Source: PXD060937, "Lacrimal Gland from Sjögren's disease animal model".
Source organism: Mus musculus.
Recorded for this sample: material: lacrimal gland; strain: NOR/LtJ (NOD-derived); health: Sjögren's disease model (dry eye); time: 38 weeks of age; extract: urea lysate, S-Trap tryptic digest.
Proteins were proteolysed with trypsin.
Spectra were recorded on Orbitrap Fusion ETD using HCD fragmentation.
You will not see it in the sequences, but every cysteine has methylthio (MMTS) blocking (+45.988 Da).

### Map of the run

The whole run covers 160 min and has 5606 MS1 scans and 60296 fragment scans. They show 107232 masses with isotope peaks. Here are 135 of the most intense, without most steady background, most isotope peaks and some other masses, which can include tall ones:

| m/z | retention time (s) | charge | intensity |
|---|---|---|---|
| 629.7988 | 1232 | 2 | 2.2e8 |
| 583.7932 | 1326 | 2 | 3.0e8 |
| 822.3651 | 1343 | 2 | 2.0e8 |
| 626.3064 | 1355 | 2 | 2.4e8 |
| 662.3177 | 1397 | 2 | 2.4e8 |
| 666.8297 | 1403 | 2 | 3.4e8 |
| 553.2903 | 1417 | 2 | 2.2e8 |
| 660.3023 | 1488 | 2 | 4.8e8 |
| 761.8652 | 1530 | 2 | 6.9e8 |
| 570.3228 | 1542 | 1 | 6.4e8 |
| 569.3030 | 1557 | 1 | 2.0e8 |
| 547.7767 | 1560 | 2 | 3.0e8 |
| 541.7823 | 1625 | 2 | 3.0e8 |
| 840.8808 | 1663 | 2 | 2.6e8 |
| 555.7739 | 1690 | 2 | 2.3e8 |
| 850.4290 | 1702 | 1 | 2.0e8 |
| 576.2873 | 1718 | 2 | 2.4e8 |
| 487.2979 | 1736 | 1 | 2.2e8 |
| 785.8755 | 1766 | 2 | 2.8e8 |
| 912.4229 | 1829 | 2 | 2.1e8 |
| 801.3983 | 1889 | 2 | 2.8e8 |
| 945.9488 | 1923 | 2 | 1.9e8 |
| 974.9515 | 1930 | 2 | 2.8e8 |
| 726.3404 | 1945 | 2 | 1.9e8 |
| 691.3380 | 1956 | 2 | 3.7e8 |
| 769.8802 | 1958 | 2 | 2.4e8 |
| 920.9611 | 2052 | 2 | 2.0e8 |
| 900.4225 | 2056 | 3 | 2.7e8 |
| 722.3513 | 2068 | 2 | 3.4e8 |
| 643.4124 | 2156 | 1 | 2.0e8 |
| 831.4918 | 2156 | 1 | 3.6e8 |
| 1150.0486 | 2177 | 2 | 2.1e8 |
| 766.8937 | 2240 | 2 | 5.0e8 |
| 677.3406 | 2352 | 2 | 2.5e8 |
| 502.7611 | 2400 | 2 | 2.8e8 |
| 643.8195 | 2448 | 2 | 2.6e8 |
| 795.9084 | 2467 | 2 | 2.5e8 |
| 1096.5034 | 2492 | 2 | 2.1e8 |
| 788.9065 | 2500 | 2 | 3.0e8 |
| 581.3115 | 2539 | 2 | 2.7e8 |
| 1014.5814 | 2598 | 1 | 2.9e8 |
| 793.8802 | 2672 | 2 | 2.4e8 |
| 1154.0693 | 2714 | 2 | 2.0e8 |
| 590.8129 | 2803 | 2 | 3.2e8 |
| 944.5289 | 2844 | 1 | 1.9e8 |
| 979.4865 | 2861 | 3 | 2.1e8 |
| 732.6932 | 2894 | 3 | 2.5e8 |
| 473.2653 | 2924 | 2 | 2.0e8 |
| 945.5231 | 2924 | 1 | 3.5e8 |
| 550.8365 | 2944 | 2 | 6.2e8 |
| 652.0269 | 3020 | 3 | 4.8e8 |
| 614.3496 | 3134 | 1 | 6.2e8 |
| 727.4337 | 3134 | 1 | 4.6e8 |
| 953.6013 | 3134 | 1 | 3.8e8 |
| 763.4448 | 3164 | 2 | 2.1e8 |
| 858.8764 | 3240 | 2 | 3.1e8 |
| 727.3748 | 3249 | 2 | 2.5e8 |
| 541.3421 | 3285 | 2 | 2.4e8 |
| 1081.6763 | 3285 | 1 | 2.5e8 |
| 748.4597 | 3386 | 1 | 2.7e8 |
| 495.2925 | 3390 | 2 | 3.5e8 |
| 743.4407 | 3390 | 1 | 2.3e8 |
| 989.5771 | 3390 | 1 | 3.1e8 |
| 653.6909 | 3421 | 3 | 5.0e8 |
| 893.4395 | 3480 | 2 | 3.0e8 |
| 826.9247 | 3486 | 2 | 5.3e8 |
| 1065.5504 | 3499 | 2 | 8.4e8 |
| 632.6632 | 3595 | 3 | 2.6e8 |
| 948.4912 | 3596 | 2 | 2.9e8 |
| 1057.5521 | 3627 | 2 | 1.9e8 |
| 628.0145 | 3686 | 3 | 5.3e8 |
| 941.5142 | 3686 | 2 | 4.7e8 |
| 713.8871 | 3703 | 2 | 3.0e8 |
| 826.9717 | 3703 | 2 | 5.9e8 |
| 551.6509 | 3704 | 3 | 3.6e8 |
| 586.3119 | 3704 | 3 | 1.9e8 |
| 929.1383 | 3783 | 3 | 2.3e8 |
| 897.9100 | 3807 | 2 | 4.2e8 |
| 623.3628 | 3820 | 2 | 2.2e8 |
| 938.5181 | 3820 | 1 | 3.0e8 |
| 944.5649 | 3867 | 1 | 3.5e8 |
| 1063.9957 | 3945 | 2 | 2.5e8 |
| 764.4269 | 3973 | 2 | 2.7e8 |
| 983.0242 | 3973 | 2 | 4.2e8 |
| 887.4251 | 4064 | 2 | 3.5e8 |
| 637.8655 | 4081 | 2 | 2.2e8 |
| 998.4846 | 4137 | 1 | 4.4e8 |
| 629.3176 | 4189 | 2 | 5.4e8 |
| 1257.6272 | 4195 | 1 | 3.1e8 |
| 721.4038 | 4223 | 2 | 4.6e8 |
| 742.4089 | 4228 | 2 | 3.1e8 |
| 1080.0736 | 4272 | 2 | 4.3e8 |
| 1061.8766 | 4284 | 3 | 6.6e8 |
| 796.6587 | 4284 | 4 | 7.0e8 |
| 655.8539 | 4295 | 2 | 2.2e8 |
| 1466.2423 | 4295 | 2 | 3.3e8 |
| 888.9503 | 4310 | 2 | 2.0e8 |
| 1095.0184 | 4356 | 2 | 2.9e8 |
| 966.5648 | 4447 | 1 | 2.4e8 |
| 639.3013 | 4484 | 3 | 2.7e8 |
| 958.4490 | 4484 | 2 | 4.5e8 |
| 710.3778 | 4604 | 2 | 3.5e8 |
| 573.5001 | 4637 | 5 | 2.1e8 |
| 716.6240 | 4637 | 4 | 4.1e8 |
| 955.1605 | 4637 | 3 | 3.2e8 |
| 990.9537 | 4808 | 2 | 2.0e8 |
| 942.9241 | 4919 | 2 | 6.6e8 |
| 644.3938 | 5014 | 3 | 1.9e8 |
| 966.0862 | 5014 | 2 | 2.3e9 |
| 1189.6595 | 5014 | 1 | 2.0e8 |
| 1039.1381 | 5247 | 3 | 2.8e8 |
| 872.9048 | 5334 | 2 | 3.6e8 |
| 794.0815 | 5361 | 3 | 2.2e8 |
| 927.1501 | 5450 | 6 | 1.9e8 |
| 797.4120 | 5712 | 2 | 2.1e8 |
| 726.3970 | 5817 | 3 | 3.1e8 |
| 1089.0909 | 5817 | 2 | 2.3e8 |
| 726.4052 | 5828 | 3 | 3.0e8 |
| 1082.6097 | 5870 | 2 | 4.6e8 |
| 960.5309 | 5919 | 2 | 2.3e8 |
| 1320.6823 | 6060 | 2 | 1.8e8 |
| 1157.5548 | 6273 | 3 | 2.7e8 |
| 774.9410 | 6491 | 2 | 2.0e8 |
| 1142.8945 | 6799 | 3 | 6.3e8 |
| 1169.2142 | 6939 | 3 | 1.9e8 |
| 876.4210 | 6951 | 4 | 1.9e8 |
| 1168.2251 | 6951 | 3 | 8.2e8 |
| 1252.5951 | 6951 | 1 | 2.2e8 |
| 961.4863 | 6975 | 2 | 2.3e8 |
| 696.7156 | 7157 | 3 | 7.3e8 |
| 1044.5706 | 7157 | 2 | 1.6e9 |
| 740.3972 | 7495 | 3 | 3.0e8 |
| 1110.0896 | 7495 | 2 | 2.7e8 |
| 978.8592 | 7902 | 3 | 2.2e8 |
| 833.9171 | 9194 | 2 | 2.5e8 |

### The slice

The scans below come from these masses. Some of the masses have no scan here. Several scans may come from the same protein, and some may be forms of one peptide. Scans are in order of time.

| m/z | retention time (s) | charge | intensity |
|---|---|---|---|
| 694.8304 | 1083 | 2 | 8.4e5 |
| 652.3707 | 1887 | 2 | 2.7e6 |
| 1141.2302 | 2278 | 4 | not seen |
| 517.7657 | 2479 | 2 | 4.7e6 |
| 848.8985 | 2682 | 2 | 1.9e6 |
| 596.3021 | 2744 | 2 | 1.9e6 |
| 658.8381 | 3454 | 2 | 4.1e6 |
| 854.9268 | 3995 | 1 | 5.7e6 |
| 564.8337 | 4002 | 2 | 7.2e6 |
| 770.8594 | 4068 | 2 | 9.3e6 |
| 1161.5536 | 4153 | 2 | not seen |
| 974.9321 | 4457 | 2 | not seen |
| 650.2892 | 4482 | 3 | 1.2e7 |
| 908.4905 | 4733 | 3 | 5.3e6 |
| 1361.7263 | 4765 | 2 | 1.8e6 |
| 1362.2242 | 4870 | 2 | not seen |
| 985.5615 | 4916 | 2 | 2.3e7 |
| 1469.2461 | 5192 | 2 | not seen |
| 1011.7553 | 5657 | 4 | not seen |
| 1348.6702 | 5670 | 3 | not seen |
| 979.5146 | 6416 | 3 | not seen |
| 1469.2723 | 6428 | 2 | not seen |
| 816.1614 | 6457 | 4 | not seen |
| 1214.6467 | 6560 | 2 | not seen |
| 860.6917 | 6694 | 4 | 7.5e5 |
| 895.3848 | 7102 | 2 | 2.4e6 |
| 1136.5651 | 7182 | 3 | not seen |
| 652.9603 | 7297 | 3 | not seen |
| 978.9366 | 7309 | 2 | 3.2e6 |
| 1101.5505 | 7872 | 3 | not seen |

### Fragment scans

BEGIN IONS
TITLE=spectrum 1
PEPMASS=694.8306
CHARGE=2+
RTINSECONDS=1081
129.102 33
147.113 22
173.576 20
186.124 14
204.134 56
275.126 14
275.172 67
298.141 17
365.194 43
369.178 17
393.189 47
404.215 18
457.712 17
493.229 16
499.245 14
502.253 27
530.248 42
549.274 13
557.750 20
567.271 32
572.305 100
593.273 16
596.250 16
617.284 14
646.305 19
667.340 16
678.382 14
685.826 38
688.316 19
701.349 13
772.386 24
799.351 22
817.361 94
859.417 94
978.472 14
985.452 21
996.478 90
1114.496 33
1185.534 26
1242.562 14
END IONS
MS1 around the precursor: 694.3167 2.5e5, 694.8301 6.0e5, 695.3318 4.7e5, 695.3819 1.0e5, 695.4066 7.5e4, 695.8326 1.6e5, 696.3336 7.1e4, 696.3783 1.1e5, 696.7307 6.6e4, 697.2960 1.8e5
Ion assignments: 129.10 -> y1-H2O, 147.11 -> y1, 186.12 -> y2-H2O, 204.13 -> y2, 275.13 -> internal HH, 275.17 -> y3, 298.14 -> internal AEP, 365.19 -> a4, 369.18 -> internal AEPA, 393.19 -> b4, 404.22 -> y4, 457.71 -> b9++, 493.23 -> b10++, 502.25 -> a5, 530.25 -> b5, 557.75 -> b11++, 567.27 -> y11++, 572.31 -> y6, 593.27 -> b12++, 617.28 -> b6, 646.31 -> y13++, 685.83 -> precursor-H2O++, 688.32 -> b7, 701.35 -> y7, 772.39 -> y8, 799.35 -> b8-H2O, 817.36 -> b8, 859.42 -> y9, 978.47 -> y10-H2O, 985.45 -> b10, 996.48 -> y10, 1114.50 -> b11, 1185.53 -> b12, 1242.56 -> b13
Suggested sequence: PSAHHSAEPAEAGK, near certain, 99%
From: Methyl-CpG-binding protein 2 (Mecp2, Q9Z2D6)

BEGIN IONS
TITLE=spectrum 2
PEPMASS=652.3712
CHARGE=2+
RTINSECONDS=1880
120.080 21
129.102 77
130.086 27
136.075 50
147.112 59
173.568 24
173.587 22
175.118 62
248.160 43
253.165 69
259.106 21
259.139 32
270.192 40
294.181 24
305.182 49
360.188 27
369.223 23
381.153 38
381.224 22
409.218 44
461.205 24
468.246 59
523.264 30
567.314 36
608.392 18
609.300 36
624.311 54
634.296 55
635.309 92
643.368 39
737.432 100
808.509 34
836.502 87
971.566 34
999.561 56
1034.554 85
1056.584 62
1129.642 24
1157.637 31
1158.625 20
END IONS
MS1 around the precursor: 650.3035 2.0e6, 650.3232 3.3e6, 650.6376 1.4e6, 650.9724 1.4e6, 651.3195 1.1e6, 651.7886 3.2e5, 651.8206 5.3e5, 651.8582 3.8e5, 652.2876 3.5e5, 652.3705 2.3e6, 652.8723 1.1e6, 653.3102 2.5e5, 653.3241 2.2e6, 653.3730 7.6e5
Ion assignments: 129.10 -> y1-H2O, 130.09 -> y1-NH3, 136.08 -> imm Y, 147.11 -> y1, 248.16 -> y2, 253.17 -> b2-NH3, 270.19 -> b2, 305.18 -> y3, 369.22 -> b7++, 468.25 -> y4, 567.31 -> y5, 608.39 -> b6, 643.37 -> precursor-H2O++, 737.43 -> b7, 808.51 -> a8, 836.50 -> b8, 971.57 -> a9, 999.56 -> b9, 1034.55 -> y10, 1056.58 -> b10, 1129.64 -> a11, 1157.64 -> b11
Suggested sequence: LRPVAAEVYGTK, near certain, 99%
From: Lactotransferrin (Ltf, P08071)

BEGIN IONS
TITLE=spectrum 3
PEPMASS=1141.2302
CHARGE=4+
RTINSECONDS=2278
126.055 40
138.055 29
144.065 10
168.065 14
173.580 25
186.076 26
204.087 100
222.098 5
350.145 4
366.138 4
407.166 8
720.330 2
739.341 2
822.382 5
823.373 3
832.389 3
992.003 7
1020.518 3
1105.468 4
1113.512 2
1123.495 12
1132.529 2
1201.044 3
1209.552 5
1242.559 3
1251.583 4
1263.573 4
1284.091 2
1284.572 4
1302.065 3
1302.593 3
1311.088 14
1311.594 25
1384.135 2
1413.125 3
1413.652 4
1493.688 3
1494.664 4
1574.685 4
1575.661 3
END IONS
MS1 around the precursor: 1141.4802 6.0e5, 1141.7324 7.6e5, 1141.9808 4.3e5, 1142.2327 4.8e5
Ion assignments: none
Suggested sequence: not identified

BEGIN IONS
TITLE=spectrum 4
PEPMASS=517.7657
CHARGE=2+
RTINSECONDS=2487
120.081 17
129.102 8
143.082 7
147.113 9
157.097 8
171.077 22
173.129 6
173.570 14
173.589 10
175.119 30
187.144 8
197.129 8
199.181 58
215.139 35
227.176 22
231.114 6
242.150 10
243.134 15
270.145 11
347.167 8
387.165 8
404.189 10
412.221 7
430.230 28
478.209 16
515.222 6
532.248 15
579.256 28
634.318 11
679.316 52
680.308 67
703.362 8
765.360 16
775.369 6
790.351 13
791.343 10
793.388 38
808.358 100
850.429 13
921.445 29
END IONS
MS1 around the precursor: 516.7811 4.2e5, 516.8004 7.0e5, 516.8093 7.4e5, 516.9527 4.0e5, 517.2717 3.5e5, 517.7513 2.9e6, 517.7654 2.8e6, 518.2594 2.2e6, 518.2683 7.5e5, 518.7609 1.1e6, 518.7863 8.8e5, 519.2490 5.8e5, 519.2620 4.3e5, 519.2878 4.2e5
Ion assignments: 120.08 -> imm F, 175.12 -> y1, 199.18 -> a2, 227.18 -> b2, 387.17 -> y3-NH3, 404.19 -> y3, 515.22 -> y4-NH3, 532.25 -> y4, 679.32 -> y5, 790.35 -> y6-H2O, 808.36 -> y6, 921.45 -> y7
Suggested sequence: LLEFQNDR, near certain, 99%
From: Ferritin light chain 1 (Ftl1, P29391)
Looks chimeric with: ELLTTMGDR/2 at m/z 518.26, with 243.13 -> b2, 347.17 -> y3, 478.21 -> y4, 579.26 -> y5, 680.31 -> y6, 793.39 -> y7

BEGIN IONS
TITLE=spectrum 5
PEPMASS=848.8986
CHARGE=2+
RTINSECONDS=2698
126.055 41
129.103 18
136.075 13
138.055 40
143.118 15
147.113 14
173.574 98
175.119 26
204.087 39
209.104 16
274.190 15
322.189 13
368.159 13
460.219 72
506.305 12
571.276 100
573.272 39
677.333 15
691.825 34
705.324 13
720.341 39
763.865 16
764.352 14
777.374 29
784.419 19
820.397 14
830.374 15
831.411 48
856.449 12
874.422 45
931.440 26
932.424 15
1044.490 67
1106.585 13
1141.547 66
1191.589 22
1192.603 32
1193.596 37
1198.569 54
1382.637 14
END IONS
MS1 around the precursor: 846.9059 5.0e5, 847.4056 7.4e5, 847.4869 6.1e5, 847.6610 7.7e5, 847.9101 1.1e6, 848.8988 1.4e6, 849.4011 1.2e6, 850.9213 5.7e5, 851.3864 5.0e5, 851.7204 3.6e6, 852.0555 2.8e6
Ion assignments: 143.12 -> a2, 175.12 -> y1, 460.22 -> y4, 571.28 -> y11++, 691.83 -> y14++, 720.34 -> y15++, 763.87 -> y16++, 777.37 -> y7, 820.40 -> y17++, 874.42 -> y8, 931.44 -> y9, 1044.49 -> y10, 1141.55 -> y11, 1198.57 -> y12, 1382.64 -> y14
Suggested sequence: GISGPSGPP[Oxidation]GPP[Oxidation]GFP[Oxidation]GDR, likely, 75%
From: Collagen type V alpha 3 chain (Col5a3, Q9JLI2), if the peptide is right

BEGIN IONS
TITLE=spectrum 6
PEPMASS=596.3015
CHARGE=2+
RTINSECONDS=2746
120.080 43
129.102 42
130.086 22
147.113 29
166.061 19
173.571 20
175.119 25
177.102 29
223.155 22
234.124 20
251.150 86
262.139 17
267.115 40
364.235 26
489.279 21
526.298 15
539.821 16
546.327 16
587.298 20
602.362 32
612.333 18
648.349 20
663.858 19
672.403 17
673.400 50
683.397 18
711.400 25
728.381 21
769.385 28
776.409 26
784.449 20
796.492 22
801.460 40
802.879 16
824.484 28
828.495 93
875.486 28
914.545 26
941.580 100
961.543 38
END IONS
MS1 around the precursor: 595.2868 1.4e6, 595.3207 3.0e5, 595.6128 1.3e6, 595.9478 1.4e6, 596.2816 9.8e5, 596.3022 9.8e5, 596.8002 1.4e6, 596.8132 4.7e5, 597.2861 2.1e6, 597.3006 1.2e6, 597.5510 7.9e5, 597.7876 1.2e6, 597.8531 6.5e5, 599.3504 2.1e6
Ion assignments: 175.12 -> y1, 489.28 -> y4, 587.30 -> precursor-H2O++, 602.36 -> y5, 673.40 -> y6, 801.46 -> y7, 914.55 -> y8
Suggested sequence: QCIQAIVTNR, near certain, 99%
From: Lactotransferrin (Ltf, P08071)

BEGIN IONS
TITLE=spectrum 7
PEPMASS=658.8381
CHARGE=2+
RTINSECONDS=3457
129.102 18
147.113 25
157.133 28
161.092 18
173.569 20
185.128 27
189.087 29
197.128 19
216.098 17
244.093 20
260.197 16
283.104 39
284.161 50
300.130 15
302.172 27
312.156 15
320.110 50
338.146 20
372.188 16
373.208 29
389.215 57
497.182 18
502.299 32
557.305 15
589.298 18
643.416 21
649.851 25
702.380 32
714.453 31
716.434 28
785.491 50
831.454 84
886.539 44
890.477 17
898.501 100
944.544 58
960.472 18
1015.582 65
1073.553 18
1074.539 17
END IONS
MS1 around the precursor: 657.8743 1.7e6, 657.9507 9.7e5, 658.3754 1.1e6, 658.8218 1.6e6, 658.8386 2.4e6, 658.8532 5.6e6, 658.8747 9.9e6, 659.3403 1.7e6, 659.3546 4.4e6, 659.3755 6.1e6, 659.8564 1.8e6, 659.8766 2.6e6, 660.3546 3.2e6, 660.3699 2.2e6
Ion assignments: 129.10 -> y1-H2O, 147.11 -> y1, 320.11 -> b3, 372.19 -> y3-NH3, 389.22 -> y3, 589.30 -> y5, 702.38 -> y6, 898.50 -> y8
Suggested sequence: CGLVPVLAENQK, near certain, 99%
From: Lactotransferrin (Ltf, P08071)
Looks chimeric with: TSIAIDTIINQK/2 at m/z 658.87, with 189.09 -> b2, 302.17 -> b3, 373.21 -> b4, 502.30 -> y4, 716.43 -> y6, 831.45 -> y7, 944.54 -> y8, 1015.58 -> y9

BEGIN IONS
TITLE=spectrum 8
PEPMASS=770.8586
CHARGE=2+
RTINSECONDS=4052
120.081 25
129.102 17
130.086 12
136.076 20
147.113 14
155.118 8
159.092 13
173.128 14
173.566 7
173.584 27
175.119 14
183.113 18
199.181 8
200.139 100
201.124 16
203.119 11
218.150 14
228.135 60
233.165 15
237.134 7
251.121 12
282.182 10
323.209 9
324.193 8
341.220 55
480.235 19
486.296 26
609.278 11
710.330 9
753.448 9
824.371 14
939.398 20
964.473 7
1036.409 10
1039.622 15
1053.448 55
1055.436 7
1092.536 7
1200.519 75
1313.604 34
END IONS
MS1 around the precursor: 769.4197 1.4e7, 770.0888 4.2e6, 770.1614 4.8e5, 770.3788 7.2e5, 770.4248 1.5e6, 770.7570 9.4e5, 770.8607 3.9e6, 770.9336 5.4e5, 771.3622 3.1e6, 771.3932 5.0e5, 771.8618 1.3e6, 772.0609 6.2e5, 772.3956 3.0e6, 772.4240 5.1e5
Ion assignments: 120.08 -> imm F, 129.10 -> y1-H2O, 130.09 -> y1-NH3, 147.11 -> y1, 200.14 -> a2, 201.12 -> y2-NH3, 218.15 -> y2, 228.14 -> b2, 323.21 -> b3-H2O, 324.19 -> b3-NH3, 341.22 -> b3, 480.24 -> y4, 609.28 -> y5, 710.33 -> y6, 824.37 -> y7, 939.40 -> y8, 1036.41 -> y9-NH3, 1053.45 -> y9, 1200.52 -> y10, 1313.60 -> y11
Suggested sequence: NLLFNDNTECLAK, near certain, 99%
From: Lactotransferrin (Ltf, P08071)

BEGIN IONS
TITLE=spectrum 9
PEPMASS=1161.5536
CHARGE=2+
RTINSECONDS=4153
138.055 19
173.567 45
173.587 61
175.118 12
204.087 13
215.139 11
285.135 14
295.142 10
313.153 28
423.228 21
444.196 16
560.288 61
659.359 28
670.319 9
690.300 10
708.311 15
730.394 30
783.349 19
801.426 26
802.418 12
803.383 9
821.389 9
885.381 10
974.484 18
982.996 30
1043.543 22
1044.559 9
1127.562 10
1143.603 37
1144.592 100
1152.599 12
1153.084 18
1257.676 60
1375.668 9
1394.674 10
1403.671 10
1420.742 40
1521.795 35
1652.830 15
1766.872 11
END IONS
Ion assignments: 215.14 -> a2, 295.14 -> internal PTN-H2O, 313.15 -> internal PTN, 423.23 -> y3, 444.20 -> internal PTNM, 560.29 -> y4, 659.36 -> y5, 670.32 -> b6, 708.31 -> internal PTNMTY, 730.39 -> y6, 783.35 -> b7-H2O, 801.43 -> y7, 885.38 -> b8-NH3, 974.48 -> y17-NH3++, 983.00 -> y17++, 1043.54 -> y9, 1127.56 -> y10-NH3, 1144.59 -> y10, 1257.68 -> y11, 1420.74 -> y12, 1521.80 -> y13, 1652.83 -> y14, 1766.87 -> y15
Suggested sequence: ELDPTNMTYITNQAAVHFEK, near certain, 99%
From: Stress-induced-phosphoprotein 1 (Stip1, Q60864)

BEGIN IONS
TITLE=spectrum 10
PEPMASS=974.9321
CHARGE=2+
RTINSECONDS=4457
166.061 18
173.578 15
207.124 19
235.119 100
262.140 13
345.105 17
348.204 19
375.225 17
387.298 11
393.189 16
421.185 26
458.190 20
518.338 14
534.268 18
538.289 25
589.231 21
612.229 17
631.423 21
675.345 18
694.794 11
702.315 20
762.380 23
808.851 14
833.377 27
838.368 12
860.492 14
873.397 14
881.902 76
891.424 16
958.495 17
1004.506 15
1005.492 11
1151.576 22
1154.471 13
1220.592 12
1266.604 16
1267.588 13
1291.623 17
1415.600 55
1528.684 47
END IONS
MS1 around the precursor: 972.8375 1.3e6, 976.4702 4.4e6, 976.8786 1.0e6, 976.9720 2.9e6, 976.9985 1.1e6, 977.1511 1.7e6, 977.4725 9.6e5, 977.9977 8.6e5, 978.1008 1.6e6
Ion assignments: 207.12 -> internal PH-CO, 235.12 -> internal PH, 262.14 -> y2, 348.20 -> internal PHL, 375.23 -> y3, 393.19 -> a4, 421.19 -> b4, 534.27 -> b5, 538.29 -> y4, 612.23 -> internal PHLCD, 675.35 -> y5, 762.38 -> y6, 833.38 -> y13++, 881.90 -> y14++, 891.42 -> y7, 1004.51 -> y8, 1151.58 -> y9, 1266.60 -> y10, 1415.60 -> y11, 1528.68 -> y12
Suggested sequence: ADPHLCDFLESHYLDK, near certain, 99%
From: a variant or close relative of Ferritin light chain 1 (Ftl1, P29391)

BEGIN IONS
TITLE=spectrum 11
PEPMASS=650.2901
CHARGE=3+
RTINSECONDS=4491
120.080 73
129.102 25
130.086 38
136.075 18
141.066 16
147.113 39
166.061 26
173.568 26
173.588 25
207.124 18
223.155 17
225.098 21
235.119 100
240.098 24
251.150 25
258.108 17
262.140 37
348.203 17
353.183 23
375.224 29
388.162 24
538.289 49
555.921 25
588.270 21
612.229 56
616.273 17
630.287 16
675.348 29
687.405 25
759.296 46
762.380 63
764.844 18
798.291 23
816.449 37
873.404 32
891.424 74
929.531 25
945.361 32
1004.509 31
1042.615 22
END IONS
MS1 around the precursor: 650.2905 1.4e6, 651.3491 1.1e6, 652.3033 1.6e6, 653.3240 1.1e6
The same neutral mass as scan 10, at another charge. Recurring here: that scan's y2, y3, y4, y5, y6, y7 and y8.
Ion assignments: 120.08 -> imm F, 129.10 -> y1-H2O, 130.09 -> y1-NH3, 136.08 -> imm Y, 147.11 -> y1, 207.12 -> internal PH-CO, 223.16 -> internal HL-CO, 225.10 -> internal SH, 235.12 -> internal PH, 251.15 -> internal HL, 262.14 -> y2, 348.20 -> internal PHL, 375.22 -> y3, 388.16 -> internal SHY, 538.29 -> y4, 555.92 -> y13+++, 588.27 -> y14+++, 612.23 -> internal PHLCD, 675.35 -> y5, 759.30 -> internal PHLCDF, 762.38 -> y6, 764.84 -> y12++, 798.29 -> b7, 873.40 -> y7-H2O, 891.42 -> y7, 945.36 -> b8, 1004.51 -> y8
Suggested sequence: ADPHLCDFLESHYLDK, near certain, 99%
From: a variant or close relative of Ferritin light chain 1 (Ftl1, P29391)

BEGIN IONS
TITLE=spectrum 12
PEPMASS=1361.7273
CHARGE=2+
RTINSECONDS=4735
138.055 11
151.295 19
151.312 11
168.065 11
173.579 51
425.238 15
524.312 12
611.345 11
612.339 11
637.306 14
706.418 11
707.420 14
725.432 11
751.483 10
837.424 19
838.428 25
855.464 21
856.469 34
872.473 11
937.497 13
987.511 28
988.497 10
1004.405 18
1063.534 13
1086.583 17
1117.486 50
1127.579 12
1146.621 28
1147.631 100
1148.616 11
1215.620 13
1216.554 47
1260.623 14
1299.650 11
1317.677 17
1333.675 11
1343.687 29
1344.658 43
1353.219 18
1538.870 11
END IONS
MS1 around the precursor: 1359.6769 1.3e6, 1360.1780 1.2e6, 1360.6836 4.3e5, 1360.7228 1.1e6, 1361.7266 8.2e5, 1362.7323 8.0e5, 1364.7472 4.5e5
Ion assignments: 751.48 -> b7, 1086.58 -> b20-H2O++, 1127.58 -> y11, 1353.22 -> precursor-NH3++, 1538.87 -> b13
Suggested sequence: IPIGTLRPYLNWNGPPASLEEAVSK, toss-up, 60%
From: Lactotransferrin (Ltf, P08071), if the peptide is right

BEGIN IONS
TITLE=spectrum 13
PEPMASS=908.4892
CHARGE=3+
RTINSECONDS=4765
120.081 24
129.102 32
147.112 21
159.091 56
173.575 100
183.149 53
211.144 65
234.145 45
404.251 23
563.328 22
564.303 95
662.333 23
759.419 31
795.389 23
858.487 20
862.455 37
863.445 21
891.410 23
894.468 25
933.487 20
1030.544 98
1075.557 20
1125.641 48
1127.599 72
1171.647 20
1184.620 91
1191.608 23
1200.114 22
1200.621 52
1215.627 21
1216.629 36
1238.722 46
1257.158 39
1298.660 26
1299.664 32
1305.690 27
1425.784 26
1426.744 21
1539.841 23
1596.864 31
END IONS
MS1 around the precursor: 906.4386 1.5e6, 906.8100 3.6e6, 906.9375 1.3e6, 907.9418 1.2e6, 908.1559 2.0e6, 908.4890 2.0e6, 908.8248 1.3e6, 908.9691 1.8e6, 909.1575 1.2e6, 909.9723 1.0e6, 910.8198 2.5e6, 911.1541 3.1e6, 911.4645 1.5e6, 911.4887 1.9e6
Ion assignments: 129.10 -> y1-H2O, 147.11 -> y1, 159.09 -> imm W, 183.15 -> a2, 211.14 -> b2, 234.15 -> y2, 404.25 -> y4, 564.30 -> y11++, 662.33 -> y6, 862.46 -> y8, 933.49 -> y9, 1030.54 -> y10, 1127.60 -> y11, 1184.62 -> y12, 1191.61 -> y22-H2O++, 1200.62 -> y22++, 1238.72 -> b11, 1257.16 -> y23++, 1299.66 -> y13, 1305.69 -> y24++, 1539.84 -> b13, 1596.86 -> b14
Suggested sequence: IPIGTLRPYLNWN[Deamidated]GPPASLEEAVSK, likely, 75% / IPIGTLRPYLN[Deamidated]WNGPPASLEEAVSK, long shot, 5%
From: Lactotransferrin (Ltf, P08071), if the peptide is right

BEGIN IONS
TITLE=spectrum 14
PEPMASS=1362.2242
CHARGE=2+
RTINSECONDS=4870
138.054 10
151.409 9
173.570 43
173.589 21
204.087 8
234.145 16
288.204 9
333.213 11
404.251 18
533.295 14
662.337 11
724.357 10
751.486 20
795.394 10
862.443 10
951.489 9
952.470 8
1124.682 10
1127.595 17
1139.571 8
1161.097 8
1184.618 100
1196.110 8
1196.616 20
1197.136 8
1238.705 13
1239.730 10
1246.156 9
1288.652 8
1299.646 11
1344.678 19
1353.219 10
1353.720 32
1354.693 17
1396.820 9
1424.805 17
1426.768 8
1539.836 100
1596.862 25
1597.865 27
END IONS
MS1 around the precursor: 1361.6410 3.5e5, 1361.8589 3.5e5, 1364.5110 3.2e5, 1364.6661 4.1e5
Ion assignments: 234.15 -> y2, 333.21 -> y3, 404.25 -> y4, 533.30 -> y5, 662.34 -> y6, 751.49 -> b7, 1124.68 -> b10, 1127.60 -> y11, 1184.62 -> y12, 1196.11 -> b22++, 1196.62 -> b22++ isotope, 1299.65 -> y13, 1353.22 -> precursor-H2O++, 1353.72 -> precursor-NH3++, 1396.82 -> a12, 1424.81 -> b12, 1539.84 -> b13, 1596.86 -> b14, 1597.87 -> b14 isotope
Suggested sequence: IPIGTLRPYLNWN[Deamidated]GPPASLEEAVSK, near certain, 99%
From: Lactotransferrin (Ltf, P08071)

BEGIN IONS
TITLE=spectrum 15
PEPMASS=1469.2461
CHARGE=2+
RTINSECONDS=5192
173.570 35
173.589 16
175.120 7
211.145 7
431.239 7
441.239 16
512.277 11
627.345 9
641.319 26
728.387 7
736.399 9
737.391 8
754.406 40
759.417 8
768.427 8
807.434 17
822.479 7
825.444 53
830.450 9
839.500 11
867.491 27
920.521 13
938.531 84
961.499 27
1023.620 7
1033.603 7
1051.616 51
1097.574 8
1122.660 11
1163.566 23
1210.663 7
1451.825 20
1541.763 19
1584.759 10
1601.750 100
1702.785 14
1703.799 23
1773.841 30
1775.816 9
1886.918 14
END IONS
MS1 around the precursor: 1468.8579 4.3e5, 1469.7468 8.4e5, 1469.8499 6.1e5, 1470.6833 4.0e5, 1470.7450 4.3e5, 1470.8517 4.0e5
Ion assignments: 175.12 -> y1, 211.15 -> b2, 431.24 -> y3, 441.24 -> internal PLTE, 512.28 -> internal PLTEA, 641.32 -> internal PLTEAE, 736.40 -> b7-H2O, 754.41 -> b7, 759.42 -> y6, 830.45 -> y7, 839.50 -> a8, 867.49 -> b8, 920.52 -> b9-H2O, 938.53 -> b9, 961.50 -> y8, 1023.62 -> a10, 1033.60 -> b10-H2O, 1051.62 -> b10, 1163.57 -> y10, 1601.75 -> y14, 1702.79 -> y15, 1703.80 -> y15 isotope, 1773.84 -> y16, 1886.92 -> y17
Suggested sequence: LPLTEAELALIATPPEDSDMASLQQQR, near certain, 99%
From: Perilipin-3 (Plin3, Q9DBG5)

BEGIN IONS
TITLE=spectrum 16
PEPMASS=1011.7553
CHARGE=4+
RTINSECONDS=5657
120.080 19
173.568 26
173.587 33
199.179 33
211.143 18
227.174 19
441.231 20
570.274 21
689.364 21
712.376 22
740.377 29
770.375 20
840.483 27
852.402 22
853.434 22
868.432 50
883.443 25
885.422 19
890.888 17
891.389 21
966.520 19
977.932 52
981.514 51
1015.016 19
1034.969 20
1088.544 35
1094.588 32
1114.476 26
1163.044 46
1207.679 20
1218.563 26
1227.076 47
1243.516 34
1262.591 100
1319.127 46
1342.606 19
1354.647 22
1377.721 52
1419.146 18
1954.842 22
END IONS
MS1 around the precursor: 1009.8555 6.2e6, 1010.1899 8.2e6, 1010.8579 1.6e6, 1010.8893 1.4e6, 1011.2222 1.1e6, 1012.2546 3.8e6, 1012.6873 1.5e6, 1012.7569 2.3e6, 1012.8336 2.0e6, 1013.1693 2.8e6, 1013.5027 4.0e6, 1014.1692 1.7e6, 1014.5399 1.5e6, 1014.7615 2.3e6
Ion assignments: 199.18 -> a2, 227.17 -> b2, 441.23 -> internal PTLE, 570.27 -> internal PTLEE, 852.40 -> y6, 977.93 -> y16++, 1094.59 -> b10, 1114.48 -> y8, 1207.68 -> b11, 1243.52 -> y9, 1342.61 -> y10, 1419.15 -> y25++, 1954.84 -> y16
Suggested sequence: IIPTLEEGLQLPSPTATSQLPLESDAVECLNYQHYK, toss-up, 60%
From: Heterogeneous nuclear ribonucleoprotein K (Hnrnpk, P61979), if the peptide is right

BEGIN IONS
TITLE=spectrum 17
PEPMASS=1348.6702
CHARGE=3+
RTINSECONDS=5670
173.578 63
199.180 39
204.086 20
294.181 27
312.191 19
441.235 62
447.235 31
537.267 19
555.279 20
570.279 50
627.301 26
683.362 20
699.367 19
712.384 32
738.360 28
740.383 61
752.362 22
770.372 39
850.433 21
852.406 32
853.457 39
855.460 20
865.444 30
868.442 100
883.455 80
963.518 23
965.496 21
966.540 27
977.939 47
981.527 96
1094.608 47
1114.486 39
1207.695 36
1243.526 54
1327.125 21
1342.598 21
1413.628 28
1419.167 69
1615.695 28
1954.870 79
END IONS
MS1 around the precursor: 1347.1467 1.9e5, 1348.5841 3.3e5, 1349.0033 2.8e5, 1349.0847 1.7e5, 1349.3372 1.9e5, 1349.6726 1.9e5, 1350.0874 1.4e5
Ion assignments: 199.18 -> a2, 294.18 -> internal IPT-H2O, 312.19 -> internal IPT, 441.24 -> internal PTLE, 447.24 -> y3, 555.28 -> internal PSPTAT, 570.28 -> internal PTLEE, 627.30 -> internal PTLEEG, 738.36 -> y5, 852.41 -> y6, 853.46 -> b8, 965.50 -> y7, 966.54 -> b9, 977.94 -> y16++, 1094.61 -> b10, 1114.49 -> y8, 1207.70 -> b11, 1243.53 -> y9, 1327.13 -> y23++, 1342.60 -> y10, 1413.63 -> y11, 1419.17 -> y25++, 1615.70 -> y13, 1954.87 -> y16
Suggested sequence: IIPTLEEGLQLPSPTATSQLPLESDAVECLNYQHYK, very likely, 90%
From: Heterogeneous nuclear ribonucleoprotein K (Hnrnpk, P61979)

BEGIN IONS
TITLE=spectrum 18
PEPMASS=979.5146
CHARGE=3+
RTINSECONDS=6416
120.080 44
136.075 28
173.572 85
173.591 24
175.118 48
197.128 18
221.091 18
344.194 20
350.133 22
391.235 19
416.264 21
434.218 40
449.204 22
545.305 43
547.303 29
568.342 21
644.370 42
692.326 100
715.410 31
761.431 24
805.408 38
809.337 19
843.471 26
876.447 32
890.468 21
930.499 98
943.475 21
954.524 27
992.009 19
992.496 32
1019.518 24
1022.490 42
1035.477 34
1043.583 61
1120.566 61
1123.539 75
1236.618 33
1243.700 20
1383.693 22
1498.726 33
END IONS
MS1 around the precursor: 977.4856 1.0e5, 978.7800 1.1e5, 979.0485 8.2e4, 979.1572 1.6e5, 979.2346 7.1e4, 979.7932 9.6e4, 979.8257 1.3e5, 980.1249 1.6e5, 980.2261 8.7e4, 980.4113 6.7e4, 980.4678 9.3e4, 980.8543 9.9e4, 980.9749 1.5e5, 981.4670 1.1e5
Ion assignments: 175.12 -> y1, 391.24 -> internal PPPV, 416.26 -> y3, 545.31 -> y4, 568.34 -> b5, 644.37 -> y5, 715.41 -> y6, 843.47 -> y7, 930.50 -> y8, 943.48 -> y17++, 954.52 -> b9, 992.01 -> y18++, 1043.58 -> y9, 1243.70 -> y11
Suggested sequence: LLNQVLGSEPPPVCAESLLSQAVEQLR, very likely, 90%
From: Pleckstrin homology domain-containing family O member 2 (Plekho2, Q8K124)

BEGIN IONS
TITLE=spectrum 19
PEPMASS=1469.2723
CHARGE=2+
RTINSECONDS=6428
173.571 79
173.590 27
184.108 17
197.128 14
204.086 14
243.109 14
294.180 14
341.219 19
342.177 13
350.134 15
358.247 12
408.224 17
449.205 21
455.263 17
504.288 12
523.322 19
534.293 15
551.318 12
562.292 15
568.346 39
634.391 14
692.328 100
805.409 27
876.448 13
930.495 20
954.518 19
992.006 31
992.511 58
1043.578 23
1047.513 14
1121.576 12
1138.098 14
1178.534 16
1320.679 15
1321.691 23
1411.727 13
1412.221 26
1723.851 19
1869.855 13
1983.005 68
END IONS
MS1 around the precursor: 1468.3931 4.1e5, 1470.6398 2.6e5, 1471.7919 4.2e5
Ion assignments: 294.18 -> internal PPV, 341.22 -> b3, 342.18 -> internal NQV, 455.26 -> internal LNQV, 551.32 -> b5-NH3, 568.35 -> b5, 930.50 -> y8, 954.52 -> b9, 992.01 -> y18++, 992.51 -> y18++ isotope, 1043.58 -> y9, 1047.51 -> y19-H2O++, 1412.22 -> y26++, 1983.01 -> y18
Suggested sequence: LLNQVLGSEPPPVCAESLLSQAVEQLR picked at isotope +1, toss-up, 60%
From: Pleckstrin homology domain-containing family O member 2 (Plekho2, Q8K124), if the peptide is right

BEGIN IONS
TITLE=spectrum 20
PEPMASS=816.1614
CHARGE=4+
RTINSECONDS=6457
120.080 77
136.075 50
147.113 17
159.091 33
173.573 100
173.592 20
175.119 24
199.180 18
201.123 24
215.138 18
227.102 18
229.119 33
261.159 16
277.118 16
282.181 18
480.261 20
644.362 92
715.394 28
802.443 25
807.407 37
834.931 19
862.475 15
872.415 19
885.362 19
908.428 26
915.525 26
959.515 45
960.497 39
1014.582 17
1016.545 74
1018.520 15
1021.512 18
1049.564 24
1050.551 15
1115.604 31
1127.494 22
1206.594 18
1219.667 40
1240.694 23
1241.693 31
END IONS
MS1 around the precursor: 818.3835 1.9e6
Ion assignments: 120.08 -> imm F, 136.08 -> imm Y, 147.11 -> y1, 159.09 -> imm W, 201.12 -> internal TV, 215.14 -> internal IT, 229.12 -> internal LD, 480.26 -> y9++, 644.36 -> y6, 715.39 -> y7, 862.48 -> y8, 872.42 -> b8, 959.52 -> y9, 1016.55 -> y10, 1115.60 -> y11
Suggested sequence: EALDNTVEYVAQNTPAMWLVGPFAPGITEK, very likely, 90%
From: Perilipin-3 (Plin3, Q9DBG5)

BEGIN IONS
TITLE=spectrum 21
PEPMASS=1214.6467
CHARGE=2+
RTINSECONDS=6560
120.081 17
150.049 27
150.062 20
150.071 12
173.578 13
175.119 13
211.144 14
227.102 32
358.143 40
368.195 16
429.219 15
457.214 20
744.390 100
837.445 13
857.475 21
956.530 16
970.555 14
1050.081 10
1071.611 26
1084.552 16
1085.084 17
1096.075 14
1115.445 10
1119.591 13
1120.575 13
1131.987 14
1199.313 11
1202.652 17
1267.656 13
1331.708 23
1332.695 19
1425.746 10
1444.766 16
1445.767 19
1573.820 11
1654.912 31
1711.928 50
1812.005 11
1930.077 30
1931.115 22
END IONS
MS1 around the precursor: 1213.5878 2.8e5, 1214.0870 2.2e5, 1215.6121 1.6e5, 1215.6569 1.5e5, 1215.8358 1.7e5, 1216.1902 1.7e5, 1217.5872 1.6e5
Ion assignments: 120.08 -> imm F, 175.12 -> y1, 211.14 -> internal IP, 227.10 -> internal PE, 358.14 -> internal PEM, 457.21 -> internal PEMV, 744.39 -> y6, 857.48 -> y7, 970.56 -> y8, 1071.61 -> y9, 1084.55 -> y19++, 1202.65 -> y10, 1331.71 -> y11, 1444.77 -> y12, 1445.77 -> y12 isotope, 1654.91 -> y14, 1711.93 -> y15
Suggested sequence: FIPEMVGPILEMTLIPETELR, near certain, 99%
From: Dedicator of cytokinesis protein 1 (Dock1, Q8BUR4)

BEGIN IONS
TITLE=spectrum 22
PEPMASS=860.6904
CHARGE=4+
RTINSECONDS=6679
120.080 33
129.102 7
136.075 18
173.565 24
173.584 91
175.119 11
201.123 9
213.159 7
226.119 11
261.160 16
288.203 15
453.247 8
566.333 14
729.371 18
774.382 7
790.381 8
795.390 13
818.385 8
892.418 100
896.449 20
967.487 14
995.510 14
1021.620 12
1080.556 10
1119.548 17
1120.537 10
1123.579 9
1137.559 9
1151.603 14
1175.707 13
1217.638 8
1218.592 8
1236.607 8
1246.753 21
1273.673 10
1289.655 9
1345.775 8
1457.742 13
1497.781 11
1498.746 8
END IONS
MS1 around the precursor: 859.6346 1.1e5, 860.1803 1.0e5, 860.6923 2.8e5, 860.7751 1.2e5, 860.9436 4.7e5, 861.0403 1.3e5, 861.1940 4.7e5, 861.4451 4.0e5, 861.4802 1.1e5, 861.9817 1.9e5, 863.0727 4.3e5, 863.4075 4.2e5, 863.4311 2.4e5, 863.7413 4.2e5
Ion assignments: 120.08 -> imm F, 136.08 -> imm Y, 175.12 -> y1, 201.12 -> internal SL, 213.16 -> internal VL, 226.12 -> internal PAG, 261.16 -> b2, 288.20 -> y2, 453.25 -> internal PAGIN, 566.33 -> internal PAGINI, 729.37 -> y13++, 892.42 -> y7, 995.51 -> y19++, 1119.55 -> y9, 1137.56 -> b10, 1218.59 -> b11-H2O, 1236.61 -> b11, 1289.66 -> y11, 1457.74 -> y13
Suggested sequence: FLTPDFTSLDVLTFAGSGIPAGINIPNYDDLR, very likely, 90%
From: Dipeptidyl peptidase 3 (Dpp3, Q99KK7)

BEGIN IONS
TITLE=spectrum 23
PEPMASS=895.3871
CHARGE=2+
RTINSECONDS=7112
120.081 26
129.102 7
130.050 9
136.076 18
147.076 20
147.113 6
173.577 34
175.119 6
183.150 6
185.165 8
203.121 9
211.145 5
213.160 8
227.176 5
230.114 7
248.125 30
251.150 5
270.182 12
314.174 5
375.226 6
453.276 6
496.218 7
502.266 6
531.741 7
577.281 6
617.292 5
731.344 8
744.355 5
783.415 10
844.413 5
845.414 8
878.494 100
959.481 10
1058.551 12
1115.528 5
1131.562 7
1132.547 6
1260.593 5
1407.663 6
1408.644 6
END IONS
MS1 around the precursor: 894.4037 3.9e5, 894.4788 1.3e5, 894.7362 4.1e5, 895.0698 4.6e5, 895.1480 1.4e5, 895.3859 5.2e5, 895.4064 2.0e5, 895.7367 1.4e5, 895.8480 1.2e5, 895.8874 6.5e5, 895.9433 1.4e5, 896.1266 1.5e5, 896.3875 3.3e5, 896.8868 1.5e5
Ion assignments: 120.08 -> imm F, 130.05 -> y1-NH3, 147.08 -> y1, 230.11 -> y2-H2O, 248.13 -> y2, 314.17 -> internal LEA, 1407.66 -> y13-H2O, 1408.64 -> y13-NH3
Suggested sequence: QCSSSPLLEACAFLTQ, toss-up, 60%
From: Lactotransferrin (Ltf, P08071), if the peptide is right

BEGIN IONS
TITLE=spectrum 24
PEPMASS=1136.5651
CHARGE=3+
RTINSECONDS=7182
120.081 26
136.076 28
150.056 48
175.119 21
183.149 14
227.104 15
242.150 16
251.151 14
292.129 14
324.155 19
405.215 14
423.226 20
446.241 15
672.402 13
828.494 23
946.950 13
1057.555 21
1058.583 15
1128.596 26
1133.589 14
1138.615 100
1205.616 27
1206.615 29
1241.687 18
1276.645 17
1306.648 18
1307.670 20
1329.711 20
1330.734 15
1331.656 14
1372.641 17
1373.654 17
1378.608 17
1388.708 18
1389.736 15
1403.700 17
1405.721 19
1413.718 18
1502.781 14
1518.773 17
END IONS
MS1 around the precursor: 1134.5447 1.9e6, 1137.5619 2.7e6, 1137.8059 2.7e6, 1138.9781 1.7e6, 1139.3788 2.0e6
Ion assignments: 136.08 -> imm Y, 175.12 -> y1, 242.15 -> internal AIG, 405.22 -> b3, 446.24 -> y4, 672.40 -> y6, 828.49 -> y8, 1057.56 -> y10, 1128.60 -> y11, 1205.62 -> y24++, 1241.69 -> y12, 1306.65 -> y26++
Suggested sequence: LYQVEYAMEAIGHAGTCLGILANDGVLLAAER, very likely, 90%
From: Proteasome subunit alpha type-4 (Psma4, Q9R1P0)

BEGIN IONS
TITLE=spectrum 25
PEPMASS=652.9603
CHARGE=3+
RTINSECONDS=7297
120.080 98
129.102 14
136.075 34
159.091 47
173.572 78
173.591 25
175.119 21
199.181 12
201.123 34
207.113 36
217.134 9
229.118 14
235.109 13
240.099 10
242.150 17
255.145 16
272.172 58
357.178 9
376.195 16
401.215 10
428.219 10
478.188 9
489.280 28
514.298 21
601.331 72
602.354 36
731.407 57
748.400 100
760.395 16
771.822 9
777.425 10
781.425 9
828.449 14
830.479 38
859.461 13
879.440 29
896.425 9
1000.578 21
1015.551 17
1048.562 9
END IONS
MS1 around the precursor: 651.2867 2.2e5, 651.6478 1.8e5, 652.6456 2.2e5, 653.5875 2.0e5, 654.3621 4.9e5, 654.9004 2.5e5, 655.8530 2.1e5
Ion assignments: 120.08 -> imm F, 159.09 -> imm W, 175.12 -> y1, 201.12 -> a2, 207.11 -> internal FS-CO, 229.12 -> b2, 235.11 -> internal FS, 255.15 -> y2-NH3, 272.17 -> y2, 401.22 -> y3, 514.30 -> y4, 601.33 -> y5, 748.40 -> y6, 879.44 -> y7
Suggested sequence: DLWQTCGDLMFSLEPR, near certain, 99%
From: Dipeptidyl peptidase 3 (Dpp3, Q99KK7)

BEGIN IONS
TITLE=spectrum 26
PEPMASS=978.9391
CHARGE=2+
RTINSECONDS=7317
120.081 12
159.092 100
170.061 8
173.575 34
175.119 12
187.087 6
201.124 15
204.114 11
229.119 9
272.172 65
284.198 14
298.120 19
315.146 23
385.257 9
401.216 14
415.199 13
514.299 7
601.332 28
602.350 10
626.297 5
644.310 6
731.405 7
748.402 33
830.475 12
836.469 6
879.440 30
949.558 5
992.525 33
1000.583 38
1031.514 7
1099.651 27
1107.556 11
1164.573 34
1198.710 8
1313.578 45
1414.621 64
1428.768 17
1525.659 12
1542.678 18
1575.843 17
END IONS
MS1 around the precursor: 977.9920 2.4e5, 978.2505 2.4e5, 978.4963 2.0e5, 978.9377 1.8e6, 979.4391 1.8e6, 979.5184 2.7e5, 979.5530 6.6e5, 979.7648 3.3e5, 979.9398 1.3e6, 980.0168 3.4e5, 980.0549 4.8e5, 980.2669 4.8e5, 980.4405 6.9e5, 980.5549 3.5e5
The same neutral mass as scan 25, at another charge and at about the same time. The peaks in common include that scan's b2, y1, y2, y3, y4, y5, y6 and y7.
Ion assignments: 120.08 -> imm F, 159.09 -> imm W, 175.12 -> y1, 201.12 -> a2, 229.12 -> b2, 272.17 -> y2, 315.15 -> internal WQ, 401.22 -> y3, 415.20 -> b3, 514.30 -> y4, 601.33 -> y5, 626.30 -> b5-H2O, 644.31 -> b5, 748.40 -> y6, 879.44 -> y7, 992.53 -> y8, 1107.56 -> y9, 1164.57 -> y10, 1313.58 -> y11, 1414.62 -> y12, 1525.66 -> y13-NH3, 1542.68 -> y13
Suggested sequence: DLWQTCGDLMFSLEPR, near certain, 99%
From: Dipeptidyl peptidase 3 (Dpp3, Q99KK7)

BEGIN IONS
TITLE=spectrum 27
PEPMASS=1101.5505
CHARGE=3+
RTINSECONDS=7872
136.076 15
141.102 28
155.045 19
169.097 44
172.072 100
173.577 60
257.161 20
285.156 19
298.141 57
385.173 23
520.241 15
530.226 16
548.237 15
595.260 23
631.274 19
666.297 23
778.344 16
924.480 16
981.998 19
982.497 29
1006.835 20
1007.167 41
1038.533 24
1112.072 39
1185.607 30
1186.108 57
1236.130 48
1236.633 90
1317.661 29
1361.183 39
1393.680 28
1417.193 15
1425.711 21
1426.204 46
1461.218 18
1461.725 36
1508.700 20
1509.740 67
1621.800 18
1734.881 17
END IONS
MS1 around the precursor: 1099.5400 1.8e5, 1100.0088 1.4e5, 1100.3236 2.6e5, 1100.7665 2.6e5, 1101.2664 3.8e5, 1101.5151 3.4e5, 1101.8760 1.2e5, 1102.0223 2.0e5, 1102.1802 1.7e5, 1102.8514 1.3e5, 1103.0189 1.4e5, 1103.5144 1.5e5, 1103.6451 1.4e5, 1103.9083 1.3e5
Ion assignments: 136.08 -> imm Y, 141.10 -> internal PA-CO, 155.05 -> b2-NH3, 169.10 -> internal PA, 172.07 -> b2, 257.16 -> a3, 285.16 -> b3, 298.14 -> internal PAE, 385.17 -> internal PAES, 548.24 -> internal PAESY, 595.26 -> y5, 666.30 -> y6, 924.48 -> y16++, 982.00 -> y17++, 982.50 -> y17++ isotope, 1006.84 -> y26+++, 1007.17 -> y26+++ isotope, 1038.53 -> y18++, 1112.07 -> y19++, 1185.61 -> y20++, 1186.11 -> y20++ isotope, 1236.13 -> y21++, 1236.63 -> y21++ isotope, 1317.66 -> y22++, 1361.18 -> y23++, 1393.68 -> y12, 1417.19 -> y24-NH3++, 1425.71 -> y24++, 1426.20 -> y24++ isotope, 1461.22 -> y25++, 1461.73 -> y25++ isotope, 1508.70 -> y13, 1509.74 -> y26++, 1621.80 -> y14, 1734.88 -> y15
Suggested sequence: GNIPAESYTFFIDILLDTIRDEIAGCIEK, near certain, 99%
From: 26S proteasome non-ATPase regulatory subunit 8 (Psmd8, Q9CX56)

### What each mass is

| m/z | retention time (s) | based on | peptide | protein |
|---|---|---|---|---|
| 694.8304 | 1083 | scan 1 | PSAHHSAEPAEAGK | Mecp2 |
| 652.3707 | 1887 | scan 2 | LRPVAAEVYGTK | Ltf |
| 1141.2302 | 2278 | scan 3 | unknown | - |
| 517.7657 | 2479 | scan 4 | LLEFQNDR | Ftl1 |
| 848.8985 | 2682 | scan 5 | GISGPSGPP[Oxidation]GPP[Oxidation]GFP[Oxidation]GDR (uncertain) | Col5a3, if the peptide is right |
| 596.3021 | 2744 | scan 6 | QCIQAIVTNR | Ltf |
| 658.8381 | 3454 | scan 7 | CGLVPVLAENQK | Ltf |
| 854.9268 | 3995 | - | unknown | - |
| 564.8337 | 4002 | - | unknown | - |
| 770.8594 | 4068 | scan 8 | NLLFNDNTECLAK | Ltf |
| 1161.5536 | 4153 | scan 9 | ELDPTNMTYITNQAAVHFEK | Stip1 |
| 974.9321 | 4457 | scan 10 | ADPHLCDFLESHYLDK | a variant or close relative of Ftl1 |
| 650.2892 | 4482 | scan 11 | ADPHLCDFLESHYLDK | a variant or close relative of Ftl1 |
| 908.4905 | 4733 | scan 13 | IPIGTLRPYLNWN[Deamidated]GPPASLEEAVSK (uncertain) | Ltf, if the peptide is right |
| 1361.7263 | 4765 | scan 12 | IPIGTLRPYLNWNGPPASLEEAVSK (uncertain) | Ltf, if the peptide is right |
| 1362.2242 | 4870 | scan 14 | IPIGTLRPYLNWN[Deamidated]GPPASLEEAVSK | Ltf |
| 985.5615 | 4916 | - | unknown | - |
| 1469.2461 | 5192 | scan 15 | LPLTEAELALIATPPEDSDMASLQQQR | Plin3 |
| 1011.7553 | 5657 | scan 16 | IIPTLEEGLQLPSPTATSQLPLESDAVECLNYQHYK (uncertain) | Hnrnpk, if the peptide is right |
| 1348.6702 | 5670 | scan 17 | IIPTLEEGLQLPSPTATSQLPLESDAVECLNYQHYK | Hnrnpk |
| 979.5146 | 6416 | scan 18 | LLNQVLGSEPPPVCAESLLSQAVEQLR | Plekho2 |
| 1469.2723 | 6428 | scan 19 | LLNQVLGSEPPPVCAESLLSQAVEQLR picked at isotope +1 (uncertain) | Plekho2, if the peptide is right |
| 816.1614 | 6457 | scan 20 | EALDNTVEYVAQNTPAMWLVGPFAPGITEK | Plin3 |
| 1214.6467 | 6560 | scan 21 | FIPEMVGPILEMTLIPETELR | Dock1 |
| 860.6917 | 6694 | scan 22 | FLTPDFTSLDVLTFAGSGIPAGINIPNYDDLR | Dpp3 |
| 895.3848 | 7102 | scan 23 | QCSSSPLLEACAFLTQ (uncertain) | Ltf, if the peptide is right |
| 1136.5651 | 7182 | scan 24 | LYQVEYAMEAIGHAGTCLGILANDGVLLAAER | Psma4 |
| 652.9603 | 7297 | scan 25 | DLWQTCGDLMFSLEPR | Dpp3 |
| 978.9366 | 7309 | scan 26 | DLWQTCGDLMFSLEPR | Dpp3 |
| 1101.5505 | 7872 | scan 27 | GNIPAESYTFFIDILLDTIRDEIAGCIEK | Psmd8 |

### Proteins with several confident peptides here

- Scans 2, 6, 7, 8 and 14: 5 peptides of Lactotransferrin (Ltf, P08071). These scans cover residues 62-71, 92-103, 145-169, 423-434 and 656-668 of its 707 residues. Scans 12, 13 and 23 may belong here too.
- Scans 4, 10 and 11: 2 peptides of Ferritin light chain 1 (Ftl1, P29391) or of its close relatives.
- Scans 15 and 20: 2 peptides of Perilipin-3 (Plin3, Q9DBG5). These scans cover residues 208-234 and 403-432 of its 437 residues.
- Scans 22, 25 and 26: 2 peptides of Dipeptidyl peptidase 3 (Dpp3, Q99KK7). These scans cover residues 142-157 and 368-399 of its 738 residues.